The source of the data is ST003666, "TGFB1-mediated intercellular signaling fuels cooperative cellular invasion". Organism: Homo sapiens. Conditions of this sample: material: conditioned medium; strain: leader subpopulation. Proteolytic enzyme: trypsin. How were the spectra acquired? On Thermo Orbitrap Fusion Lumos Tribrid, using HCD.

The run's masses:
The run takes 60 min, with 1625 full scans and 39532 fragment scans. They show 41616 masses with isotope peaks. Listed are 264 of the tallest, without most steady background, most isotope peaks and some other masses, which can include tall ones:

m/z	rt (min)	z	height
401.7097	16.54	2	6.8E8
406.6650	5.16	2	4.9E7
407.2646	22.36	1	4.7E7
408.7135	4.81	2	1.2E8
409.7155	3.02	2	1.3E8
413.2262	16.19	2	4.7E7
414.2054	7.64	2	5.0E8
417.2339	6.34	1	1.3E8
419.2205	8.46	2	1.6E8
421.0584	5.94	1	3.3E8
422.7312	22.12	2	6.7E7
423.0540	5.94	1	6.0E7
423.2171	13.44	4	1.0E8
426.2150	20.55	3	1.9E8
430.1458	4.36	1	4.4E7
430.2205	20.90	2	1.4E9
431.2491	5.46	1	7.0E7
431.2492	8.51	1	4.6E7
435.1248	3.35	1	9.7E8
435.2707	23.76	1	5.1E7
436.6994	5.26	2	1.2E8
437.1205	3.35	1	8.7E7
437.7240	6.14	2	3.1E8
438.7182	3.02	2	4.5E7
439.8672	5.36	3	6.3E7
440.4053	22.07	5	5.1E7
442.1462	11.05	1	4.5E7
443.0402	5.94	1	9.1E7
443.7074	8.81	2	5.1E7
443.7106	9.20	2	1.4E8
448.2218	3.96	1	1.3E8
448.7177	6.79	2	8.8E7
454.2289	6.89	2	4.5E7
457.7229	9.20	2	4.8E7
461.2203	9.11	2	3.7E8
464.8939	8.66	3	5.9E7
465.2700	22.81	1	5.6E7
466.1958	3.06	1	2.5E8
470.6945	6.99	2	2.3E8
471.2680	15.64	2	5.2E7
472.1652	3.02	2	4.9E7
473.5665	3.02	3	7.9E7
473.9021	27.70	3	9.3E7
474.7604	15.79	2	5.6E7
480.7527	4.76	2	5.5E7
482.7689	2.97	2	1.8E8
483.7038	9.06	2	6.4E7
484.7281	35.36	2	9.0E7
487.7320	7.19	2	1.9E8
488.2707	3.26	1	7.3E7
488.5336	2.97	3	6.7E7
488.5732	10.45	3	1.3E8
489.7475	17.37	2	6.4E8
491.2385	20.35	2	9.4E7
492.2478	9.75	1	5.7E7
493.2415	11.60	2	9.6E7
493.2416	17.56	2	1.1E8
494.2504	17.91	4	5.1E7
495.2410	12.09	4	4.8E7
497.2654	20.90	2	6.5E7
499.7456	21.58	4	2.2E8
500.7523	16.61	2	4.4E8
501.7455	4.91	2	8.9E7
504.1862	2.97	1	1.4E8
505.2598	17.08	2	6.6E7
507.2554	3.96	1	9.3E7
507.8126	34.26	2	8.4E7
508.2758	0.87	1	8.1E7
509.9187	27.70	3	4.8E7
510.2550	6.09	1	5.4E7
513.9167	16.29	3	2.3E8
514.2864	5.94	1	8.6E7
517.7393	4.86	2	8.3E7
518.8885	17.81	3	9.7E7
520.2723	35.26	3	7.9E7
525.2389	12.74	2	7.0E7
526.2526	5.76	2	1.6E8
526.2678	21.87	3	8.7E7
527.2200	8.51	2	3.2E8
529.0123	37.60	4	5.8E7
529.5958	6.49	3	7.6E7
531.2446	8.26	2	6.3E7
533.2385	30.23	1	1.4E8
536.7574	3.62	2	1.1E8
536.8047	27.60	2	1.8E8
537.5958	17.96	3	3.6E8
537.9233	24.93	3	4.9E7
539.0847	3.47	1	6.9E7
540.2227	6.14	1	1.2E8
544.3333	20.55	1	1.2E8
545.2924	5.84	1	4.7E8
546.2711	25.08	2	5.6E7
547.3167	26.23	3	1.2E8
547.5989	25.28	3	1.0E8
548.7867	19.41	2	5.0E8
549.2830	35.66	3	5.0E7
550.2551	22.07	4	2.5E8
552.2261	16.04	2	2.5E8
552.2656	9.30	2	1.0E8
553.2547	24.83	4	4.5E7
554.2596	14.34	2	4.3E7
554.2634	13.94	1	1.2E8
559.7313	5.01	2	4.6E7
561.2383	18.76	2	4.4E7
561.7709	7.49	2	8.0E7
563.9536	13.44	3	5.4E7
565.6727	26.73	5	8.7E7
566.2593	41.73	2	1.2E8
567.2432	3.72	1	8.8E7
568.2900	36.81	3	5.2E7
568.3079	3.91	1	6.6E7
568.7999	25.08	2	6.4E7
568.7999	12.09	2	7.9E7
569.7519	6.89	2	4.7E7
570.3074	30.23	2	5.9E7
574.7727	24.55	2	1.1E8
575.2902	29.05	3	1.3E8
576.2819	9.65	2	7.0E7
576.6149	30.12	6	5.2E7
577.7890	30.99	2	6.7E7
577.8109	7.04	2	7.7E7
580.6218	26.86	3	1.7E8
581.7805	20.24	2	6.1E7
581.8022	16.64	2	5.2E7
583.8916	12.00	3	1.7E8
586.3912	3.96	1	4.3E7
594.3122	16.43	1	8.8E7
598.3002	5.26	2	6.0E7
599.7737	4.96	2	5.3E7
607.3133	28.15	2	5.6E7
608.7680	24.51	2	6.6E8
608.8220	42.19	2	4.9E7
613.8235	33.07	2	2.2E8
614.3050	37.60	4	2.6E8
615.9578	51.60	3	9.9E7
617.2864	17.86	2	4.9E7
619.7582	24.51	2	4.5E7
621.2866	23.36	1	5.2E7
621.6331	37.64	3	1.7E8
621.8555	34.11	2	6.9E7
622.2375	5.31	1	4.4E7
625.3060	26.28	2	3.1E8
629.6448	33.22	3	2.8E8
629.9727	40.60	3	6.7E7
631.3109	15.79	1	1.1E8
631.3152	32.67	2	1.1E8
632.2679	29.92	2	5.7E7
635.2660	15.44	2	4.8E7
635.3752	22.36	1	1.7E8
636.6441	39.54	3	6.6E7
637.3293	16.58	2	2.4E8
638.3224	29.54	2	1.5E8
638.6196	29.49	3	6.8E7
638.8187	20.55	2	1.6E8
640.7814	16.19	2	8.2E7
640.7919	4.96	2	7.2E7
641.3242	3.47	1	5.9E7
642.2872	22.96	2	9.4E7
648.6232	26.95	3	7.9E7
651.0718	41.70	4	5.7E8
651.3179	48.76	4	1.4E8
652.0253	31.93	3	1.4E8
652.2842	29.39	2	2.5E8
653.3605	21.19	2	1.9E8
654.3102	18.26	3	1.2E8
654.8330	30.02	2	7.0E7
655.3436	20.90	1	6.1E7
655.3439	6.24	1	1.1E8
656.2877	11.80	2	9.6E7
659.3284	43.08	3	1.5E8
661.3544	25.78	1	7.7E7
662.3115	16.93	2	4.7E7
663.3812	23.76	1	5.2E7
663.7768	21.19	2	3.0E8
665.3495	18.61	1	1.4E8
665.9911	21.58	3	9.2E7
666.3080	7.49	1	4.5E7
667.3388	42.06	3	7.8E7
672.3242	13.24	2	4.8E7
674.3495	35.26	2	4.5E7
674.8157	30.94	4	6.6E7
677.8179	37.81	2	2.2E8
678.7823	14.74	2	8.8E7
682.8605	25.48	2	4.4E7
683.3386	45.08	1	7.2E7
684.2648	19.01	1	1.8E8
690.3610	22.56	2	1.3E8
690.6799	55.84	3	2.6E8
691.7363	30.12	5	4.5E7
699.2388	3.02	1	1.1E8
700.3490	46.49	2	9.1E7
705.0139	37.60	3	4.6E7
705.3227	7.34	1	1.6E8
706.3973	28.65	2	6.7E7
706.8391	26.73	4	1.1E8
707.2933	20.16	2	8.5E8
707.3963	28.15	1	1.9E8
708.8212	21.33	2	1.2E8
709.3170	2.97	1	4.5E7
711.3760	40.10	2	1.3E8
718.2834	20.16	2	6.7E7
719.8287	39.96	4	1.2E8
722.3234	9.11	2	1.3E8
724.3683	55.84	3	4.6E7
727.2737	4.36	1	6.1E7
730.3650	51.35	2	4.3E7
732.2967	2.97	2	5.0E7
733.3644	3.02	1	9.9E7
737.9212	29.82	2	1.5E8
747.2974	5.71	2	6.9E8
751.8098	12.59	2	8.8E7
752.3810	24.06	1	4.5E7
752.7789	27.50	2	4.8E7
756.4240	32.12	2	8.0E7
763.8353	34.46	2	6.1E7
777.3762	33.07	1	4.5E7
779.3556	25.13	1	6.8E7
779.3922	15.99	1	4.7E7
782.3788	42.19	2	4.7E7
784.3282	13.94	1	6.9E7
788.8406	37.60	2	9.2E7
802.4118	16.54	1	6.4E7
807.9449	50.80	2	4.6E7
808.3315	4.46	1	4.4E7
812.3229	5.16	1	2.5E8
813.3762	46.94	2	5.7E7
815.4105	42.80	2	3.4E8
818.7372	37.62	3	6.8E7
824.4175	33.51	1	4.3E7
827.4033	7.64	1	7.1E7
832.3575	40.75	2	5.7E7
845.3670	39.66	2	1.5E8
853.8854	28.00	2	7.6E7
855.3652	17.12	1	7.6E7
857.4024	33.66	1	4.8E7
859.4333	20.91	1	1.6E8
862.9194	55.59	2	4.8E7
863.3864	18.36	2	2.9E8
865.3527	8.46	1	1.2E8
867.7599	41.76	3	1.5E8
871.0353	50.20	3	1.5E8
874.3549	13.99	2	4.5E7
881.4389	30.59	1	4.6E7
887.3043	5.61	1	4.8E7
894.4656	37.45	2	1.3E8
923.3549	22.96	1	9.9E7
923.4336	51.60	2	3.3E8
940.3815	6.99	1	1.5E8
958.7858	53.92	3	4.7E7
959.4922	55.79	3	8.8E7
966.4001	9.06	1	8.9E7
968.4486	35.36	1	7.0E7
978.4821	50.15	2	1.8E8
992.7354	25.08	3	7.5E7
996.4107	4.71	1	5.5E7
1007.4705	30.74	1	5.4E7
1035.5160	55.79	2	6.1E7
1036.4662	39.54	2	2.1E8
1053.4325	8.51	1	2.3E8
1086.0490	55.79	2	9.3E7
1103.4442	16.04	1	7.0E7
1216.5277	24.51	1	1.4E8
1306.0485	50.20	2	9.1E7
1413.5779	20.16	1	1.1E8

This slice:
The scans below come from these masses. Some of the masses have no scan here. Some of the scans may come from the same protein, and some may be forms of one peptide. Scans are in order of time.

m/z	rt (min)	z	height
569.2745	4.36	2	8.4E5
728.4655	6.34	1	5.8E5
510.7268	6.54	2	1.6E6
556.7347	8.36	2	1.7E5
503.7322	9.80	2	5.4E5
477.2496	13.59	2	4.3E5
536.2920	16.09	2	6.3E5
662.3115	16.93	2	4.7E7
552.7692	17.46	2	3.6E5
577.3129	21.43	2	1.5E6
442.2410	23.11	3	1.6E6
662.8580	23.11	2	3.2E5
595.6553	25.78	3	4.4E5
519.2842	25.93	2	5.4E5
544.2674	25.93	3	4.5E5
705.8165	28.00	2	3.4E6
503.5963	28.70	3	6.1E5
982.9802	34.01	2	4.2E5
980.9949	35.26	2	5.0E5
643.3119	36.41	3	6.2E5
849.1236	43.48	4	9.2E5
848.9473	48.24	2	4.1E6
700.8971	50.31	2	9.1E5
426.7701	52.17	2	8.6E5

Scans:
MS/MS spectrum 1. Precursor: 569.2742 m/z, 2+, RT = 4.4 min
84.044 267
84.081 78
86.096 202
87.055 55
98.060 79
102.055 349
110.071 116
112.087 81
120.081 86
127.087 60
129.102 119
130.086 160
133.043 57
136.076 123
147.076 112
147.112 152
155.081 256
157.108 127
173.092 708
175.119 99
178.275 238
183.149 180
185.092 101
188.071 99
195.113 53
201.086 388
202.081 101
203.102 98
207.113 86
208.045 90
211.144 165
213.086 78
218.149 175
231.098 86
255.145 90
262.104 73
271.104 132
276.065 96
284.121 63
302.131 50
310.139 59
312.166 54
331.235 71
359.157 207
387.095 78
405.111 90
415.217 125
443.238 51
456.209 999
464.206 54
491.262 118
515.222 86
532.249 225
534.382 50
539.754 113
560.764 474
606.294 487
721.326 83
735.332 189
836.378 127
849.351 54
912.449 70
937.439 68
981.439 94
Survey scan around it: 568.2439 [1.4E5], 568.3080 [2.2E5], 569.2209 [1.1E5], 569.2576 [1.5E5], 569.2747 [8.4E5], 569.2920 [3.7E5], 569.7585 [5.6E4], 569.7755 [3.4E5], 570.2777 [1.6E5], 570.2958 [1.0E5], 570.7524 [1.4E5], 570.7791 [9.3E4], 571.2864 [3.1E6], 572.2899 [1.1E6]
Best hit: RPYDYNGPR
Match confidence: high, 99%
Other possibilities: nothing close
Ions assigned: 87.06: imm(N), 112.09: imm(R-NH3), 136.08: imm(Y), 157.11: y1-H2O, 175.12: y1, 255.15: y2-NH3, 312.17: y3-NH3, 443.24: y4, 515.22: b4-NH3, 532.25: b4, 560.76: precursor-NH3^2, 606.29: y5, 721.33: y6, 849.35: b7-NH3, 981.44: y8

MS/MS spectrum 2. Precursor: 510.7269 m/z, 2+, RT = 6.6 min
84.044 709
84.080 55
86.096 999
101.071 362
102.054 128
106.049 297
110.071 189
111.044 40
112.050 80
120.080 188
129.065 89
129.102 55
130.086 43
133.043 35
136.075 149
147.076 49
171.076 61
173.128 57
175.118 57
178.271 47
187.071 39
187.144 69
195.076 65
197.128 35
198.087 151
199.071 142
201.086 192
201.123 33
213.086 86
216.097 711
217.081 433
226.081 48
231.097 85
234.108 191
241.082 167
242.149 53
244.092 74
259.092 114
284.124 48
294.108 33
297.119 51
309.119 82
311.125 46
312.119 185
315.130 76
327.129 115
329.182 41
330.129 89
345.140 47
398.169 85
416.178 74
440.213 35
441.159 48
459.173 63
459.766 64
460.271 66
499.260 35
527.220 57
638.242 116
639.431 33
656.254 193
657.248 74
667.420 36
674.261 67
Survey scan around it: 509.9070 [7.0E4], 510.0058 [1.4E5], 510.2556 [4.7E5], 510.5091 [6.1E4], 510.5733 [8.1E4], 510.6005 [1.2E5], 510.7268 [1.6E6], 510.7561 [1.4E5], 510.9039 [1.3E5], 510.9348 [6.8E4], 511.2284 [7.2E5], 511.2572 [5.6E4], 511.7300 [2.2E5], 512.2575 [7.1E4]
Best hit: EEAENTLQS
Match confidence: high, 99%
Other possibilities: nothing close
Ions assigned: 84.04: imm(E-H2O), 86.10: imm(L/I), 101.07: imm(Q), 102.05: a1, 106.05: y1, 201.09: EA internal, 216.10: y2-H2O, 217.08: y2-NH3, 226.08: EN-H2O internal, 231.10: a2, 234.11: y2, 241.08: b2-H2O, 242.15: LQ internal, 244.09: EN internal, 259.09: b2, 297.12: AEN-H2O internal, 312.12: b3-H2O, 315.13: AEN internal, 327.13: ENT-H2O internal, 329.18: y3-H2O, 330.13: b3, 345.14: ENT internal, 416.18: AENT internal, 441.16: b4-H2O, 459.17: b4, 656.25: b6-H2O, 674.26: b6

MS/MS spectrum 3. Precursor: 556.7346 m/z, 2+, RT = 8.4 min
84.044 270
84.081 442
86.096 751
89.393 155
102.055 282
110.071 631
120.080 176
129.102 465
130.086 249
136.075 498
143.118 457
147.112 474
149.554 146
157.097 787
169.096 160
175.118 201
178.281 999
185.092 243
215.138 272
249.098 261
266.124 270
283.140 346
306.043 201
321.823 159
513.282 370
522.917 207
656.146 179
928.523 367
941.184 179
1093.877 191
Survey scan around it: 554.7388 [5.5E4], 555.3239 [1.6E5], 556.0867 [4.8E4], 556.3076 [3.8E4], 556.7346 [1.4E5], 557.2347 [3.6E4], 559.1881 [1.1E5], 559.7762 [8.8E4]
Best hit: unknown

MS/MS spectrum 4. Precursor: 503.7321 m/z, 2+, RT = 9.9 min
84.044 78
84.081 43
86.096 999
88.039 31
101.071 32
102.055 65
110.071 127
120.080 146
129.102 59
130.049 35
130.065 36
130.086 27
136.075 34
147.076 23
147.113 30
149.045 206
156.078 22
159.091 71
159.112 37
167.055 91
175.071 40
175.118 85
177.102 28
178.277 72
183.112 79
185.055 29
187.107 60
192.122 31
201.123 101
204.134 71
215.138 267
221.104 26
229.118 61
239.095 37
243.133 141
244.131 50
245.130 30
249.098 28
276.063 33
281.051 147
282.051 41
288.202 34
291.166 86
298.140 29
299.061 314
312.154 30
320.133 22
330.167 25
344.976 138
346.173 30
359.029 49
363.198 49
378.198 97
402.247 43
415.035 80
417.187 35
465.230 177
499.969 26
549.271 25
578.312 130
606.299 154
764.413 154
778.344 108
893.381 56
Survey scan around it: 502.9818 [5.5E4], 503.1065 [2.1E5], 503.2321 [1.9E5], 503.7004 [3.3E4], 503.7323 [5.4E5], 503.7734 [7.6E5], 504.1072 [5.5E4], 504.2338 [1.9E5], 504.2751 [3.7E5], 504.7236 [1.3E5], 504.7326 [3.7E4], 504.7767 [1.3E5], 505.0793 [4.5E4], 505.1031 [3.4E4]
Best hit: LDGDGWTSR
Match confidence: fairly high, 90%
Other possibilities: nothing close
Ions assigned: 86.10: imm(L/I), 88.04: imm(D), 159.09: imm(W), 175.12: y1, 201.12: a2, 229.12: b2, 346.17: y3-NH3, 363.20: y3, 549.27: y4, 606.30: y5, 778.34: y7, 893.38: y8

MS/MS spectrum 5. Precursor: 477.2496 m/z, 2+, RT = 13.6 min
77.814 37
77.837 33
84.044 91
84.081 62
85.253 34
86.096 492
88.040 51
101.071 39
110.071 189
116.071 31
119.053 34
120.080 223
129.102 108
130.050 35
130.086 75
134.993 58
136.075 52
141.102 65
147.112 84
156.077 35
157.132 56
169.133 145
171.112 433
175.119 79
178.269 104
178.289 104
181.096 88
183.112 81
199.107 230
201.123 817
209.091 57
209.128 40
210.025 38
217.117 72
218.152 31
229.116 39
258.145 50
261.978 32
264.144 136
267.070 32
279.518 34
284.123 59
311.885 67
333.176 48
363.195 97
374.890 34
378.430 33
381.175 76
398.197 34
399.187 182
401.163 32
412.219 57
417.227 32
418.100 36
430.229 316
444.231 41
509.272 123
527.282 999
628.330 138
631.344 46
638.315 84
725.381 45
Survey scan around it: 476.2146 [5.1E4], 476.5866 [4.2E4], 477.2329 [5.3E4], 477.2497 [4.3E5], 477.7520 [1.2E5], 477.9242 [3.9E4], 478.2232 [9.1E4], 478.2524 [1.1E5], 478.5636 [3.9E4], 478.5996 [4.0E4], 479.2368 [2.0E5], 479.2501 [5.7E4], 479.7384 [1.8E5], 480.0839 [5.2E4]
Best hit: DLPTPPGEK
Match confidence: high, 99%
Other possibilities: nothing close
Ions assigned: 84.04: imm(E-H2O), 84.08: imm(K-NH3), 86.10: imm(L/I), 88.04: a1, 129.10: y1-H2O, 130.09: y1-NH3, 147.11: y1, 171.11: PT-CO internal, 181.10: PT-H2O internal, 199.11: PT internal, 201.12: a2, 229.12: b2, 258.15: y2-H2O, 264.14: y5^2, 284.12: PGE internal, 333.18: y3, 363.20: y7^2, 381.18: PPGE internal, 412.22: y4-H2O, 430.23: y4, 509.27: y5-H2O, 527.28: y5, 628.33: y6, 725.38: y7

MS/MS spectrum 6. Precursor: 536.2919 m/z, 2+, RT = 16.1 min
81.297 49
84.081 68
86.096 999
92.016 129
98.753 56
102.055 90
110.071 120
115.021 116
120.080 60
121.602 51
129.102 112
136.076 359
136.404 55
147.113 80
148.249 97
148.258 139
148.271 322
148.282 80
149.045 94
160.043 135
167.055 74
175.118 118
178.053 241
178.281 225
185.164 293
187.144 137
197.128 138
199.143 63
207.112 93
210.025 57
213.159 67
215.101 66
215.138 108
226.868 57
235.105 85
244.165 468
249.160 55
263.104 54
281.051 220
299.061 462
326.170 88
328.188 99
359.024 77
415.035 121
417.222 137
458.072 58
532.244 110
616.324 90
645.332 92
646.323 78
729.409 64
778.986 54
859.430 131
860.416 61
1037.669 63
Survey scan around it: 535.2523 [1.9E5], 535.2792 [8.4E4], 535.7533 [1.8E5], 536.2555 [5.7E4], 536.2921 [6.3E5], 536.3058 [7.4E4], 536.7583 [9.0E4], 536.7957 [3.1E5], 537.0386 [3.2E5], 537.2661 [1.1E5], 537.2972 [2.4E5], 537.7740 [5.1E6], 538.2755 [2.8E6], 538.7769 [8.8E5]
Best hit: LVVDLDNQR
Match confidence: medium, 80%
Other possibilities: nothing close
Ions assigned: 86.10: imm(L/I), 175.12: y1, 185.16: a2, 213.16: b2, 328.19: VDL internal, 417.22: y3, 532.24: y4, 645.33: y5, 859.43: y7

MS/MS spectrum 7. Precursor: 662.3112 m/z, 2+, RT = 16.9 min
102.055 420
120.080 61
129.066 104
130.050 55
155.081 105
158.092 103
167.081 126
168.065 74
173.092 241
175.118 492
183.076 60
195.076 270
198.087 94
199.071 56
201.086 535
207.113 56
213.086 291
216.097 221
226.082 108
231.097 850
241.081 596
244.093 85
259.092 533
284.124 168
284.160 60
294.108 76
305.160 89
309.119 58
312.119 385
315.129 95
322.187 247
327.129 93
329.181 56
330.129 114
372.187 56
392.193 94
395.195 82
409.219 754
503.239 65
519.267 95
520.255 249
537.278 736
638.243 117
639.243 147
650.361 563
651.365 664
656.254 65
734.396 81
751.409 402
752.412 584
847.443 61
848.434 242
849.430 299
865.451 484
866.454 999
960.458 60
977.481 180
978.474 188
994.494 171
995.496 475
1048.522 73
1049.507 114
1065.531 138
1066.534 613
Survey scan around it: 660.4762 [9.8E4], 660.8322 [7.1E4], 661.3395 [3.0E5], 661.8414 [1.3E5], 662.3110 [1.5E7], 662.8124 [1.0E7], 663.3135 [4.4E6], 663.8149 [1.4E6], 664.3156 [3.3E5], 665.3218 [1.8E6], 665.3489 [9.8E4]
Relative to scan 2, this peptide measures about 303.17 Da heavier. Shared peaks include scan 2's b2 and b3. Shifted by that mass: scan 2's y1 to 409.22 (y3 here), y2 to 537.28 (y4 here).
Best hit: EEAENTLQSFR
Match confidence: high, 99%
Other possibilities: nothing close
Ions assigned: 102.06: a1, 120.08: imm(F), 158.09: y1-NH3, 173.09: EA-CO internal, 175.12: y1, 183.08: EA-H2O internal, 198.09: NT-H2O internal, 201.09: EA internal, 216.10: NT internal, 226.08: EN-H2O internal, 231.10: a2, 241.08: b2-H2O, 244.09: EN internal, 259.09: b2, 305.16: y2-NH3, 312.12: b3-H2O, 315.13: AEN internal, 322.19: y2, 329.18: NTL internal, 330.13: b3, 392.19: y3-NH3, 409.22: y3, 519.27: y4-H2O, 520.26: y4-NH3, 537.28: y4, 650.36: y5, 656.25: b6-H2O, 751.41: y6, 847.44: y7-H2O, 865.45: y7, 994.49: y8, 1065.53: y9

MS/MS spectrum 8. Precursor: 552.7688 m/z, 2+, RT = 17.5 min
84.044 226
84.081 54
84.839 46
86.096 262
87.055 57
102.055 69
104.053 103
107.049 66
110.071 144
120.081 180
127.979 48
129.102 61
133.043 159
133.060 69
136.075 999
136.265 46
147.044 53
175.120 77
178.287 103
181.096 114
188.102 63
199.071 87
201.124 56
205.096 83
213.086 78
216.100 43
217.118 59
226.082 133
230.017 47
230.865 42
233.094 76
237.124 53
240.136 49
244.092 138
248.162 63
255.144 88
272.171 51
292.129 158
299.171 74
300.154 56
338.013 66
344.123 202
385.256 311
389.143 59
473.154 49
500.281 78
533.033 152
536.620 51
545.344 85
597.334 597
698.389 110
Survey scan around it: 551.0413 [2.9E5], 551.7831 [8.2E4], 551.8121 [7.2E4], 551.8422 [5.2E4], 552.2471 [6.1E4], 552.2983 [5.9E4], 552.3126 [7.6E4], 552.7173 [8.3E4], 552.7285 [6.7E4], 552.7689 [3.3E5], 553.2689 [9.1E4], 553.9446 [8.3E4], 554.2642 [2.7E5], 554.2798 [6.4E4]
Best hit: ENYTPDLPR
Match confidence: high, 99%
Other possibilities: nothing close
Ions assigned: 84.04: imm(E-H2O), 86.10: imm(L/I), 87.06: imm(N), 102.06: a1, 136.08: imm(Y), 175.12: y1, 213.09: PD internal, 216.10: a2, 226.08: b2-H2O, 244.09: b2, 255.14: y2-NH3, 272.17: y2, 299.17: y5^2, 385.26: y3, 389.14: b3-H2O, 500.28: y4, 597.33: y5, 698.39: y6

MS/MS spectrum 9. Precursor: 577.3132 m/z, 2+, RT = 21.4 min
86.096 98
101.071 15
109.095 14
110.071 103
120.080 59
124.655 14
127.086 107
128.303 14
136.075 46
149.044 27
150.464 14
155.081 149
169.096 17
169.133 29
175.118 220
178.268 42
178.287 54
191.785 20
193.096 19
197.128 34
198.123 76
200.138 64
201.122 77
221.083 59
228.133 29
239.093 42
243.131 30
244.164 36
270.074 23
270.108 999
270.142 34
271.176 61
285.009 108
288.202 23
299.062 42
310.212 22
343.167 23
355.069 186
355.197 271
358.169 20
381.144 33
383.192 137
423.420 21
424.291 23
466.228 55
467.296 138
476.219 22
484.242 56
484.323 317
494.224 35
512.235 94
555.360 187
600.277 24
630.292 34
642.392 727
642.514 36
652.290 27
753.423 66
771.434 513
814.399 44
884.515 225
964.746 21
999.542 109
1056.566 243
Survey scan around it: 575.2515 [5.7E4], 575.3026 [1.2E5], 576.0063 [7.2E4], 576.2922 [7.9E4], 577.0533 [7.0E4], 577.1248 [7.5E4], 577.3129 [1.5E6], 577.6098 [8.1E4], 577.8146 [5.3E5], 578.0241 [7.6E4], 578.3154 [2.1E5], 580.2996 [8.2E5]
Best hit: PGDLESAPVLR
Match confidence: fairly high, 90%
Other possibilities: nothing close
Ions assigned: 86.10: imm(L/I), 127.09: a2, 155.08: b2, 169.10: AP internal, 169.13: PV-CO internal, 175.12: y1, 197.13: PV internal, 243.13: LE internal, 270.11: b3, 271.18: y2-NH3, 288.20: y2, 310.21: PVL internal, 355.20: a4, 383.19: b4, 467.30: y4-NH3, 484.24: a5, 484.32: y4, 494.22: b5-H2O, 512.24: b5, 555.36: y5, 642.39: y6, 652.29: b7-H2O, 753.42: y7-H2O, 771.43: y7, 884.52: y8, 999.54: y9, 1056.57: y10

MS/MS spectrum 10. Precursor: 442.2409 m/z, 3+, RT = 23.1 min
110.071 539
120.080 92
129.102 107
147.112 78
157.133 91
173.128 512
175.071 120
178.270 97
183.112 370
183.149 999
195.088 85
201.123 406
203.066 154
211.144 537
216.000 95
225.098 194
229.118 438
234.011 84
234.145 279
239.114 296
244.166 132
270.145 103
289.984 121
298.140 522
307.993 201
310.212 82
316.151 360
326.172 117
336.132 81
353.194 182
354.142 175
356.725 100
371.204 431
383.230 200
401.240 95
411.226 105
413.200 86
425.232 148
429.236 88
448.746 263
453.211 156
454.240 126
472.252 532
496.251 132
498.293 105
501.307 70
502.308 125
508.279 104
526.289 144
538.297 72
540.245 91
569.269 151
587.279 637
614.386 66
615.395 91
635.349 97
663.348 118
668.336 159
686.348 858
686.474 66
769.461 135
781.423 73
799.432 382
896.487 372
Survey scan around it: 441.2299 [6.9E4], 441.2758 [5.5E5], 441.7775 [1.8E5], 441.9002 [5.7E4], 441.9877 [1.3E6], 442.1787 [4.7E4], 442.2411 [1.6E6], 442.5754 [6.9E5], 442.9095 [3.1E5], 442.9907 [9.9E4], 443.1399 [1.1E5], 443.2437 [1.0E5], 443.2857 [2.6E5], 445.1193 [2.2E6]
Best hit: LDSLPLVDTHSK
Match confidence: high, 99%
Other possibilities: nothing close
Ions assigned: 110.07: imm(H), 129.10: y1-H2O, 147.11: y1, 175.07: DS-CO internal, 183.15: LP-CO internal, 201.12: a2, 203.07: DS internal, 211.14: LP internal, 225.10: HS internal, 229.12: b2, 234.15: y2, 239.11: TH internal, 298.14: b3-H2O, 310.21: PLV internal, 316.15: b3, 336.13: DTH-H2O internal, 353.19: y3-H2O, 354.14: DTH internal, 371.20: y3, 401.24: a4, 411.23: b4-H2O, 429.24: b4, 448.75: y8^2, 453.21: VDTH internal, 454.24: y4-H2O, 472.25: y4, 498.29: a5, 508.28: b5-H2O, 526.29: b5, 569.27: y5-H2O, 587.28: y5, 663.35: PLVDTH internal, 668.34: y6-H2O, 686.35: y6, 781.42: y7-H2O, 799.43: y7, 896.49: y8

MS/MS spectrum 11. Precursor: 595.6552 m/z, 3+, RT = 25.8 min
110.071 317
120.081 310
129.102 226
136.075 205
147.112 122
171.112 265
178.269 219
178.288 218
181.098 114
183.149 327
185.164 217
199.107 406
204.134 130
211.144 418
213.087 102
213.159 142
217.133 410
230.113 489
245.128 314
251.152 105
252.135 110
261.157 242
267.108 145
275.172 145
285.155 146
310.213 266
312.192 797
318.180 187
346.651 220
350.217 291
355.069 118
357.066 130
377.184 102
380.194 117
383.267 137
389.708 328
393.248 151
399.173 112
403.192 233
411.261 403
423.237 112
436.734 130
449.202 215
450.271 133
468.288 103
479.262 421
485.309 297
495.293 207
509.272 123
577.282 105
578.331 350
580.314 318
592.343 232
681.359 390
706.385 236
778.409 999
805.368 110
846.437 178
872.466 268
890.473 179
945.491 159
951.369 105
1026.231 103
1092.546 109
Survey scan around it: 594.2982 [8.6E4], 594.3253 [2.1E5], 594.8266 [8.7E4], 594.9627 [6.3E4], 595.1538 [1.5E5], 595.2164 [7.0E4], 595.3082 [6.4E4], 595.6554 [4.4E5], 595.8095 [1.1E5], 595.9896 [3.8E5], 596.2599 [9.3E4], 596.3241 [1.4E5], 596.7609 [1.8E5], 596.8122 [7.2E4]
Best hit: IVHELNTTVPTASFAGK
Match confidence: high, 99%
Other possibilities: nothing close
Ions assigned: 110.07: imm(H), 120.08: imm(F), 129.10: y1-H2O, 147.11: y1, 185.16: a2, 204.13: y2, 213.16: b2, 275.17: y3, 350.22: b3, 377.18: ASFA internal, 380.19: HEL internal, 389.71: y8^2, 479.26: b4, 509.27: y5, 580.31: y6, 592.34: b5, 681.36: y7, 706.39: b6, 778.41: y8, 890.47: b8-H2O

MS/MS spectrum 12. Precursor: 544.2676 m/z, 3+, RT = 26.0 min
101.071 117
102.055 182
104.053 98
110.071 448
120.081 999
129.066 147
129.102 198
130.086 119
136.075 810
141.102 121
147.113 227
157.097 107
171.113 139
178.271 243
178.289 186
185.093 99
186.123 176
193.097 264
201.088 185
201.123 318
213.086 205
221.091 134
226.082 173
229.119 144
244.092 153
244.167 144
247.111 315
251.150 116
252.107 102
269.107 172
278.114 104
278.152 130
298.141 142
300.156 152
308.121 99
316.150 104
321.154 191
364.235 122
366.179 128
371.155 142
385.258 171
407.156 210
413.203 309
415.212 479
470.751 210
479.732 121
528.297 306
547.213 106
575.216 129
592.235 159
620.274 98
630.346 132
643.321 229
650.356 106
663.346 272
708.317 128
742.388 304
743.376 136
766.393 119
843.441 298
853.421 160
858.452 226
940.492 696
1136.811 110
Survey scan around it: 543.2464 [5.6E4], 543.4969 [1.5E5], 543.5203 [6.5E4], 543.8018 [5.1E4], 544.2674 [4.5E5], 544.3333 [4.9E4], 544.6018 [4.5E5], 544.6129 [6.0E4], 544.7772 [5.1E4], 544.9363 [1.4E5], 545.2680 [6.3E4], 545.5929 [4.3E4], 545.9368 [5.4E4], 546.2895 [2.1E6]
Best hit: AGGYENVPTVDIHMK
Match confidence: high, 99%
Other possibilities: nothing close
Ions assigned: 101.07: a2, 102.06: imm(E), 104.05: imm(M), 110.07: imm(H), 129.07: b2, 129.10: y1-H2O, 130.09: y1-NH3, 136.08: imm(Y), 147.11: y1, 278.11: GGY internal, 278.15: y2, 298.14: TVD-H2O internal, 316.15: TVD internal, 366.18: DIH internal, 407.16: YEN internal, 413.20: PTVD internal, 415.21: y3, 470.75: y8^2, 528.30: y4, 592.24: b6, 643.32: y5, 663.35: PTVDIH internal, 742.39: y6, 843.44: y7, 940.49: y8

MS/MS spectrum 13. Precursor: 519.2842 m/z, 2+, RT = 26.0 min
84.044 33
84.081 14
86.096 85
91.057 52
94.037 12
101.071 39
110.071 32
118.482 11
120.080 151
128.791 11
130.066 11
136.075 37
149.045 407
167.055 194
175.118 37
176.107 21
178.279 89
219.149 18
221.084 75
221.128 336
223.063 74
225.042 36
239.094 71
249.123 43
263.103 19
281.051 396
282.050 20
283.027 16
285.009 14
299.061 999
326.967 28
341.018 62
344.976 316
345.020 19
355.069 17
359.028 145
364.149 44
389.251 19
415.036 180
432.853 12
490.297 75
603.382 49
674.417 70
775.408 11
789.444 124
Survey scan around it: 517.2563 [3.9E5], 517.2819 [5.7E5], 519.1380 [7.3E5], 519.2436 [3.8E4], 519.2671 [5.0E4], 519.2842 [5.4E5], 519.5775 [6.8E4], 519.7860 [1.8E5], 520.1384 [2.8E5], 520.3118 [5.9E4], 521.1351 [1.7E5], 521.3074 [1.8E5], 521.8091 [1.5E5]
Best hit: TFDAITTIR
Match confidence: fairly high, 90%
Other possibilities: nothing close
Ions assigned: 86.10: imm(L/I), 120.08: imm(F), 175.12: y1, 221.13: a2, 249.12: b2, 364.15: b3, 389.25: y3, 490.30: y4, 603.38: y5, 674.42: y6, 789.44: y7

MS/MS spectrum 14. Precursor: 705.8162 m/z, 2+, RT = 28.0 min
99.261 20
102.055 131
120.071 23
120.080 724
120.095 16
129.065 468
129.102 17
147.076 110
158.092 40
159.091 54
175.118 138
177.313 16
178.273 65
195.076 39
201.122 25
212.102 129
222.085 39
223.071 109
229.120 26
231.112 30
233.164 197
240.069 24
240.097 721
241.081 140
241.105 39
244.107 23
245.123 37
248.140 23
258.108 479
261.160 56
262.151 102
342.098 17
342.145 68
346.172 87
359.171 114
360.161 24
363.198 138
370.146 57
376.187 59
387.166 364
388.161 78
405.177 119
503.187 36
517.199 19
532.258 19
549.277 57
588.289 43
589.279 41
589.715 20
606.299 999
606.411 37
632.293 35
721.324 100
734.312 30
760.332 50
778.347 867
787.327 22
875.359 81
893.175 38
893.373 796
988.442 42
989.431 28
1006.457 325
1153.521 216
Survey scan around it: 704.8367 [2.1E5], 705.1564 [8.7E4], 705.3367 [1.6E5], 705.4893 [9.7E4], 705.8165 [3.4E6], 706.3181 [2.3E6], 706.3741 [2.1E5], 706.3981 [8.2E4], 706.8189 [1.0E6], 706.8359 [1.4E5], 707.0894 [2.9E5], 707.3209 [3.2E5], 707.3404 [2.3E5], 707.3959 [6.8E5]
Relative to scan 4, the neutral mass is about 404.17 Da heavier. Shared peaks include scan 4's y1, y3, y4, y5, y7 and y8.
Best hit: EQFLDGDGWTSR
Match confidence: high, 99%
Other possibilities: nothing close
Ions assigned: 102.06: a1, 120.08: imm(F), 158.09: y1-NH3, 159.09: imm(W), 175.12: y1, 201.12: LD-CO internal, 229.12: LD internal, 233.16: FL-CO internal, 240.10: b2-H2O, 241.08: b2-NH3, 244.11: GW internal, 245.12: y2-NH3, 258.11: b2, 261.16: FL internal, 262.15: y2, 346.17: y3-NH3, 363.20: y3, 376.19: FLD internal, 387.17: b3-H2O, 405.18: b3, 549.28: y4, 588.29: y5-H2O, 606.30: y5, 632.29: y11-H2O^2, 721.32: y6, 760.33: y7-H2O, 778.35: y7, 787.33: b7-H2O, 875.36: y8-H2O, 893.37: y8, 988.44: y9-H2O, 989.43: y9-NH3, 1006.46: y9, 1153.52: y10

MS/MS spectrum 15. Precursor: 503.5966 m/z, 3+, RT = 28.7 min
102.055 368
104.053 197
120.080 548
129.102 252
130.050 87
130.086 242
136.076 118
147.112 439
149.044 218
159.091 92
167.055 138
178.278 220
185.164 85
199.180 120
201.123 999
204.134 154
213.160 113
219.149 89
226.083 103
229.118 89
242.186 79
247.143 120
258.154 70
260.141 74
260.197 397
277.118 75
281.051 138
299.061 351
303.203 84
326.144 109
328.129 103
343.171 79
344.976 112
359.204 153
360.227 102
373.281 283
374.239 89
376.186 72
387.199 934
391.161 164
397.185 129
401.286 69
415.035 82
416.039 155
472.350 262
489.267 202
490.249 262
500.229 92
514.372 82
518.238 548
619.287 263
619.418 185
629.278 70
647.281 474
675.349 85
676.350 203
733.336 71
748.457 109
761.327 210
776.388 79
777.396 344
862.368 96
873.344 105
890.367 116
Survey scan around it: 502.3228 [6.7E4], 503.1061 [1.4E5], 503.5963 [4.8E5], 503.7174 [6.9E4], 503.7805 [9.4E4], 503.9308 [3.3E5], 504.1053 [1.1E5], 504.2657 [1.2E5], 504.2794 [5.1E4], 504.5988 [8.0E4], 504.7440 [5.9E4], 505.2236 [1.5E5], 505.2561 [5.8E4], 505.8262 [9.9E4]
Best hit: RTEMENEFVLIK
Match confidence: high, 99%
Other possibilities: nothing close
Ions assigned: 102.06: imm(E), 104.05: imm(M), 120.08: imm(F), 129.10: y1-H2O, 130.09: y1-NH3, 147.11: y1, 185.16: VL-CO internal, 213.16: VL internal, 219.15: FV-CO internal, 242.19: y2-H2O, 247.14: FV internal, 258.15: b2, 260.20: y2, 277.12: EF internal, 359.20: a3, 360.23: FVL internal, 373.28: y3, 376.19: EFV internal, 387.20: b3, 391.16: NEF internal, 472.35: y4, 489.27: EFVL internal, 500.23: b4-H2O, 518.24: b4, 619.29: a5, 619.42: y5, 647.28: b5, 748.46: y6, 761.33: b6, 862.37: a7, 873.34: b7-NH3, 890.37: b7

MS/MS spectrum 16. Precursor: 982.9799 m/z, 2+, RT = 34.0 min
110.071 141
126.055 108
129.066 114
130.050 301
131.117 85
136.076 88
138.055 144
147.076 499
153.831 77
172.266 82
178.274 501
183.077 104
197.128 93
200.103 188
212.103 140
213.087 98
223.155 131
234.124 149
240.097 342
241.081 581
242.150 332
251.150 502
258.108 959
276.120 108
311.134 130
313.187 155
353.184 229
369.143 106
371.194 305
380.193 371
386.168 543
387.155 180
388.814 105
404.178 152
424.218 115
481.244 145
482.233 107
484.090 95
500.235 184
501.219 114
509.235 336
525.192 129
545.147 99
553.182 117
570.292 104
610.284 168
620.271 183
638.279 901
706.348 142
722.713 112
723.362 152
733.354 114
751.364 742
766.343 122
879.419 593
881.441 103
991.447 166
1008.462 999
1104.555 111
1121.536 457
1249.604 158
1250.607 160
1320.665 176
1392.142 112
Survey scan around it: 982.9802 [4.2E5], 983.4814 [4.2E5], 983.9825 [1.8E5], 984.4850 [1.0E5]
Best hit: LHEEEIQELQAQIQEQ
Match confidence: high, 99%
Other possibilities: nothing close
Ions assigned: 110.07: imm(H), 129.07: y1-H2O, 130.05: y1-NH3, 147.08: y1, 200.10: QA internal, 223.16: a2, 242.15: IQ internal, 251.15: b2, 258.11: y2-H2O, 276.12: y2, 313.19: LQA internal, 353.18: EIQ-H2O internal, 371.19: EIQ internal, 380.19: b3, 386.17: y3-H2O, 387.16: y3-NH3, 404.18: y3, 500.24: y4-NH3, 501.22: EEEI internal, 509.24: b4, 525.19: HEEE internal, 610.28: a5, 620.27: b5-H2O, 638.28: b5, 723.36: a6, 733.35: b6-H2O, 751.36: b6, 879.42: b7, 991.45: b8-NH3, 1008.46: b8, 1121.54: b9, 1249.60: b10, 1250.61: b10 isotope

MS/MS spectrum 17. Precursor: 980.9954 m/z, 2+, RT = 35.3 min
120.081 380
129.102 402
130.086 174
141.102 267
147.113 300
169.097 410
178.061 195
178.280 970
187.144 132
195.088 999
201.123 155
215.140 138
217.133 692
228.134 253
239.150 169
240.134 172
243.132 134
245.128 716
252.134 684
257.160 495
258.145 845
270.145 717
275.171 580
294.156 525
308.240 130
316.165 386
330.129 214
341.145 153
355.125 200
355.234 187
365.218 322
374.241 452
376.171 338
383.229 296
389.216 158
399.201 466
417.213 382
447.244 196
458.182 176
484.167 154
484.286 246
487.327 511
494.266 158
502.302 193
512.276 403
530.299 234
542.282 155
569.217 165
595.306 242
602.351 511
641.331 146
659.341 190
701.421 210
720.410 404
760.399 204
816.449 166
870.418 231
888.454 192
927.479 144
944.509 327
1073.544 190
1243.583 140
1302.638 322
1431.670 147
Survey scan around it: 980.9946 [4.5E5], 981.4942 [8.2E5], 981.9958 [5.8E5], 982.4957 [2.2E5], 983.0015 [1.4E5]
Best hit: FPATLETQEQDVDLVQK
Match confidence: high, 98%
Other possibilities: nothing close
Ions assigned: 120.08: imm(F), 129.10: y1-H2O, 130.09: y1-NH3, 141.10: PA-CO internal, 147.11: y1, 169.10: PA internal, 187.14: TL-CO internal, 215.14: TL internal, 217.13: a2, 228.13: VQ internal, 243.13: LE internal, 245.13: b2, 252.13: PAT-H2O internal, 257.16: y2-H2O, 258.15: y2-NH3, 270.15: PAT internal, 275.17: y2, 316.17: b3, 330.13: DVD internal, 374.24: y3, 383.23: PATL internal, 389.22: a4, 399.20: b4-H2O, 417.21: b4, 487.33: y4, 502.30: a5, 530.30: b5, 602.35: y5, 641.33: b6-H2O, 659.34: b6, 701.42: y6, 760.40: b7, 816.45: y7, 888.45: b8, 927.48: y8-NH3, 944.51: y8, 1073.54: y9, 1302.64: y11

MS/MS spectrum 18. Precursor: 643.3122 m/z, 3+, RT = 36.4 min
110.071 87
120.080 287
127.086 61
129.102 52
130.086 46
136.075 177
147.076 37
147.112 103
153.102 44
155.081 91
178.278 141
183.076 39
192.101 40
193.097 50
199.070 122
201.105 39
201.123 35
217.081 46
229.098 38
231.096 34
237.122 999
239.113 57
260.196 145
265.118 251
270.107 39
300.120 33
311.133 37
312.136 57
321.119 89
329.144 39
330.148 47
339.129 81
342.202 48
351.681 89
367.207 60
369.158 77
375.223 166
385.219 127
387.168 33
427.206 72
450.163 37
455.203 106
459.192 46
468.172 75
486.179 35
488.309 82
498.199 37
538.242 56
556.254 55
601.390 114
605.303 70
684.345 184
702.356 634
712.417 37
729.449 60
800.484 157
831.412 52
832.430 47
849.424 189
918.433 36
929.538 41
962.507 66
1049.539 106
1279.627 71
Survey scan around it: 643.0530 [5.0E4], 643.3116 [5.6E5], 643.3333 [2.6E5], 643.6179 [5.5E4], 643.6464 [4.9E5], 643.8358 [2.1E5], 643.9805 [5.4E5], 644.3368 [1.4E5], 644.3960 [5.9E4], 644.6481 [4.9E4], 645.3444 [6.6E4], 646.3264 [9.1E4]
Best hit: TYVGPMTESLFPGYHTK
Match confidence: high, 99%
Other possibilities: nothing close
Ions assigned: 110.07: imm(H), 120.08: imm(F), 127.09: GP-CO internal, 129.10: y1-H2O, 130.09: y1-NH3, 136.08: imm(Y), 147.11: y1, 155.08: GP internal, 199.07: ES-H2O internal, 201.11: PM-CO internal, 201.12: SL internal, 217.08: ES internal, 229.10: PM internal, 231.10: TE internal, 237.12: a2, 239.11: HT internal, 265.12: b2, 312.14: PMT-H2O internal, 330.15: PMT internal, 351.68: y6^2, 367.21: y3-H2O, 385.22: y3, 387.17: GPMT internal, 455.20: PGYH internal, 459.19: PMTE internal, 556.25: PGYHT internal, 605.30: y5, 684.35: y6-H2O, 702.36: y6, 831.41: y7-H2O, 849.42: y7, 962.51: y8, 1049.54: y9, 1279.63: y11

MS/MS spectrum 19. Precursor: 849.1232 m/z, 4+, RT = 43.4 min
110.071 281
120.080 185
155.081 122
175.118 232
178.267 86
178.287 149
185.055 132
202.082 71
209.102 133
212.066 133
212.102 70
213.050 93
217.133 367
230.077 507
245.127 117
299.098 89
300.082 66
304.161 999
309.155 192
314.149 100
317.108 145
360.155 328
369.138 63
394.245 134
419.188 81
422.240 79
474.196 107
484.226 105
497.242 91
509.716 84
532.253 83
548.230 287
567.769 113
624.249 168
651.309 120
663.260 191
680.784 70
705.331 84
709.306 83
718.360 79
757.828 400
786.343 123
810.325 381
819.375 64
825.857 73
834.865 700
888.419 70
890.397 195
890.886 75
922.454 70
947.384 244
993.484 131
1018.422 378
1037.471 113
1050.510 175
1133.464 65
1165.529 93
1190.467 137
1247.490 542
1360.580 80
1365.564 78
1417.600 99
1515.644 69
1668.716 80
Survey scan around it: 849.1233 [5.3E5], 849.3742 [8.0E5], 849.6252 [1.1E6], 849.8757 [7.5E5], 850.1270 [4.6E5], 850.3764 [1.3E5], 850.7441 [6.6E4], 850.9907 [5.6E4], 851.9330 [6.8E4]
Best hit: DNSPFDGPGGNLAHAFQPGPGIGGDAHFDEDER
Match confidence: high, 99%
Other possibilities: nothing close
Ions assigned: 110.07: imm(H), 120.08: imm(F), 155.08: GP internal, 175.12: y1, 202.08: a2, 209.10: AH internal, 212.07: b2-H2O, 212.10: GPG internal, 213.05: b2-NH3, 217.13: PF-CO internal, 230.08: b2, 245.13: PF internal, 299.10: b3-H2O, 300.08: b3-NH3, 304.16: y2, 309.16: PGPG internal, 317.11: b3, 360.16: PFD internal, 419.19: y3, 422.24: PGPGI internal, 474.20: y7^2, 484.23: HAFQ internal, 509.72: y8^2, 548.23: y4, 624.25: y11^2, 663.26: y5, 680.78: y12^2, 709.31: y13^2, 757.83: y14^2, 786.34: y15^2, 810.33: y6, 825.86: y16-H2O^2, 834.87: y16^2, 947.38: y7, 1018.42: y8, 1190.47: y10, 1247.49: y11, 1360.58: y12, 1417.60: y13, 1668.72: y16

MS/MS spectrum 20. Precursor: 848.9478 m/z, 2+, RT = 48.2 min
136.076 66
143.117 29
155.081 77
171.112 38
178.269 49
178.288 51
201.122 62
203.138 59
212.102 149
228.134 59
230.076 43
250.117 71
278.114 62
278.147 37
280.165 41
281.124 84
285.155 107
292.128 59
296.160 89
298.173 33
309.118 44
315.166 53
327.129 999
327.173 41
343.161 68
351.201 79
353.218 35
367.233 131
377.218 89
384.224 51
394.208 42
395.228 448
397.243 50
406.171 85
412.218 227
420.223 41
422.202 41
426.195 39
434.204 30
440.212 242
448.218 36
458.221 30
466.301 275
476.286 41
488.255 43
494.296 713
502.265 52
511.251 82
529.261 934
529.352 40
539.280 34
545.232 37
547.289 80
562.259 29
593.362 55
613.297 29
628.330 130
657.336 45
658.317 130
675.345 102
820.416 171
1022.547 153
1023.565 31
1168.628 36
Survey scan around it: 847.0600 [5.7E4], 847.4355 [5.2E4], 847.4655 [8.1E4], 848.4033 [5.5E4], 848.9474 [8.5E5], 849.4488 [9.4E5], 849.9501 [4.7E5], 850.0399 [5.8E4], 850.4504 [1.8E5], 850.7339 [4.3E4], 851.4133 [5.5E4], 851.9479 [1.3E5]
Best hit: VGINYQPPTVVPGGDLA
Match confidence: fairly high, 90%
Other possibilities: nothing close
Ions assigned: 136.08: imm(Y), 203.14: y2, 212.10: PGG internal, 230.08: GGD internal, 278.15: PPT-H2O internal, 280.17: PTV-H2O internal, 285.16: GIN internal, 296.16: PPT internal, 298.17: PTV internal, 327.13: PGGD internal, 343.16: GGDL internal, 353.22: VVPG internal, 384.22: b4, 395.23: PPTV internal, 397.24: PTVV internal, 406.17: NYQ internal, 440.21: PGGDL internal, 448.22: GINY internal, 494.30: PPTVV internal, 511.25: y6-H2O, 529.26: y6, 547.29: b5, 628.33: y7, 657.34: b6-H2O, 658.32: b6-NH3, 675.35: b6, 1022.55: y11, 1168.63: b11

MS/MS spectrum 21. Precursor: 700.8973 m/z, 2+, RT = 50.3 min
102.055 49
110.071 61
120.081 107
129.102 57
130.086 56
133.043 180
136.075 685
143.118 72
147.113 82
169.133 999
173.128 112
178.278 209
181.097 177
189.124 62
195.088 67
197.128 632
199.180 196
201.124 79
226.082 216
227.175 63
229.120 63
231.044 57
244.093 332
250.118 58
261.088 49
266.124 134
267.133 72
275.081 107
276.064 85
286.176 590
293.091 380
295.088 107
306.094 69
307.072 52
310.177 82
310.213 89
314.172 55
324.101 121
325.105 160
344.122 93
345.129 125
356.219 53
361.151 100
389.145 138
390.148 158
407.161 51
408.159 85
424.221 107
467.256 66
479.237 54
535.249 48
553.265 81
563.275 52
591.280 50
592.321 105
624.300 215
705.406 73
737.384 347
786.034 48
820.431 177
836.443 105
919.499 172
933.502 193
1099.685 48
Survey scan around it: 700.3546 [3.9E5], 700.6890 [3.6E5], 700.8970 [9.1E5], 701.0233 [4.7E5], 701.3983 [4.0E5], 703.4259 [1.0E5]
Best hit: GHAVNLLDVPVPVA
Match confidence: high, 99%
Other possibilities: nothing close
Ions assigned: 110.07: imm(H), 189.12: y2, 195.09: b2, 266.12: b3, 286.18: y3, 479.24: b5, 592.32: b6, 705.41: b7, 820.43: b8, 919.50: b9

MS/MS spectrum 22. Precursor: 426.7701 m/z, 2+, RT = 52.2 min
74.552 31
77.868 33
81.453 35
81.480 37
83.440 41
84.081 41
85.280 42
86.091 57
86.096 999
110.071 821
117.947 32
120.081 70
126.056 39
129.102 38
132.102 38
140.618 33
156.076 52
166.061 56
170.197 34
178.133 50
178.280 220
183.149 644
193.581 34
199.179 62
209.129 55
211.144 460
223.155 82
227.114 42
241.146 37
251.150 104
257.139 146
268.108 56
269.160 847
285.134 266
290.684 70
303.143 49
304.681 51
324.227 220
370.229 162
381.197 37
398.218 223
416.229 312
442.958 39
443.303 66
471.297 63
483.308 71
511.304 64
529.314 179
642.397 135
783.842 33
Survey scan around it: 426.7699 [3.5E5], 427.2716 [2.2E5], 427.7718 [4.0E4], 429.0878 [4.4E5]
Best hit: LPLIFHL
Match confidence: high, 99%
Other possibilities: nothing close
Ions assigned: 86.10: imm(L/I), 110.07: imm(H), 120.08: imm(F), 132.10: y1, 183.15: a2, 211.14: b2, 251.15: y2-H2O, 257.14: FH-CO internal, 269.16: y2, 285.13: FH internal, 324.23: b3, 370.23: y6^2, 398.22: y3-H2O, 416.23: y3, 471.30: PLIF internal, 511.30: y4-H2O, 529.31: y4, 642.40: y5

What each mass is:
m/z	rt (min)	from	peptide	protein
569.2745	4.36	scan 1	RPYDYNGPR	PDIA4
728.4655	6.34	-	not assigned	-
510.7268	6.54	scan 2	EEAENTLQS	VIM
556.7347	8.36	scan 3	not assigned	-
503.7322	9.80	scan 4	LDGDGWTSR	CALR
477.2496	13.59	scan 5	DLPTPPGEK	VARS1
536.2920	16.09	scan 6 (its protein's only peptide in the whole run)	LVVDLDNQR (uncertain)	MYH11, if the peptide is right (rests on one peptide)
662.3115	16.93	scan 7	EEAENTLQSFR	VIM
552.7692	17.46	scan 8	ENYTPDLPR	MMP1
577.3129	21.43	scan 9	PGDLESAPVLR	IGF2R
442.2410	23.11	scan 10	LDSLPLVDTHSK	VIM
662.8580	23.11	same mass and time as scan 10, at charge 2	LDSLPLVDTHSK	VIM
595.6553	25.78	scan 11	IVHELNTTVPTASFAGK	MIX23
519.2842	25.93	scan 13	TFDAITTIR	MMP1 (or a close relative)
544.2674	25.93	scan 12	AGGYENVPTVDIHMK	PLOD3
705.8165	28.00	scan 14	EQFLDGDGWTSR	CALR
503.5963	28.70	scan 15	RTEMENEFVLIK	KRT8 (or a close relative)
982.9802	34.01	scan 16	LHEEEIQELQAQIQEQ	VIM
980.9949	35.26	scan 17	FPATLETQEQDVDLVQK	MMP1
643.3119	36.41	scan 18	TYVGPMTESLFPGYHTK	PLOD3
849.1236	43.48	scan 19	DNSPFDGPGGNLAHAFQPGPGIGGDAHFDEDER	MMP1
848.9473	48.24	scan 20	VGINYQPPTVVPGGDLA	TUBA1B (or a close relative)
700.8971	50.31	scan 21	GHAVNLLDVPVPVA	DNM1L
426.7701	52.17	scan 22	LPLIFHL	GALNS

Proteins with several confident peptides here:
- Scans 2, 7, 10 and 16: 4 peptides of Vimentin (VIM, P08670). These scans cover residues 197-207, 237-252 and 428-439 of its 466 residues.
- Scans 4 and 14: 2 peptides of Calreticulin (CALR, P27797). These scans cover residues 25-36 of its 417 residues.
- Scans 8, 13, 17 and 19: 4 peptides of Interstitial collagenase (MMP1, P03956). These scans cover residues 20-36, 119-127, 170-202 and 283-291 of its 469 residues. 1 of the peptides could also come from a close relative.
- Scans 12 and 18: 2 peptides of Multifunctional procollagen lysine hydroxylase and glycosyltransferase LH3 (PLOD3, O60568). These scans cover residues 601-615 and 629-645 of its 738 residues.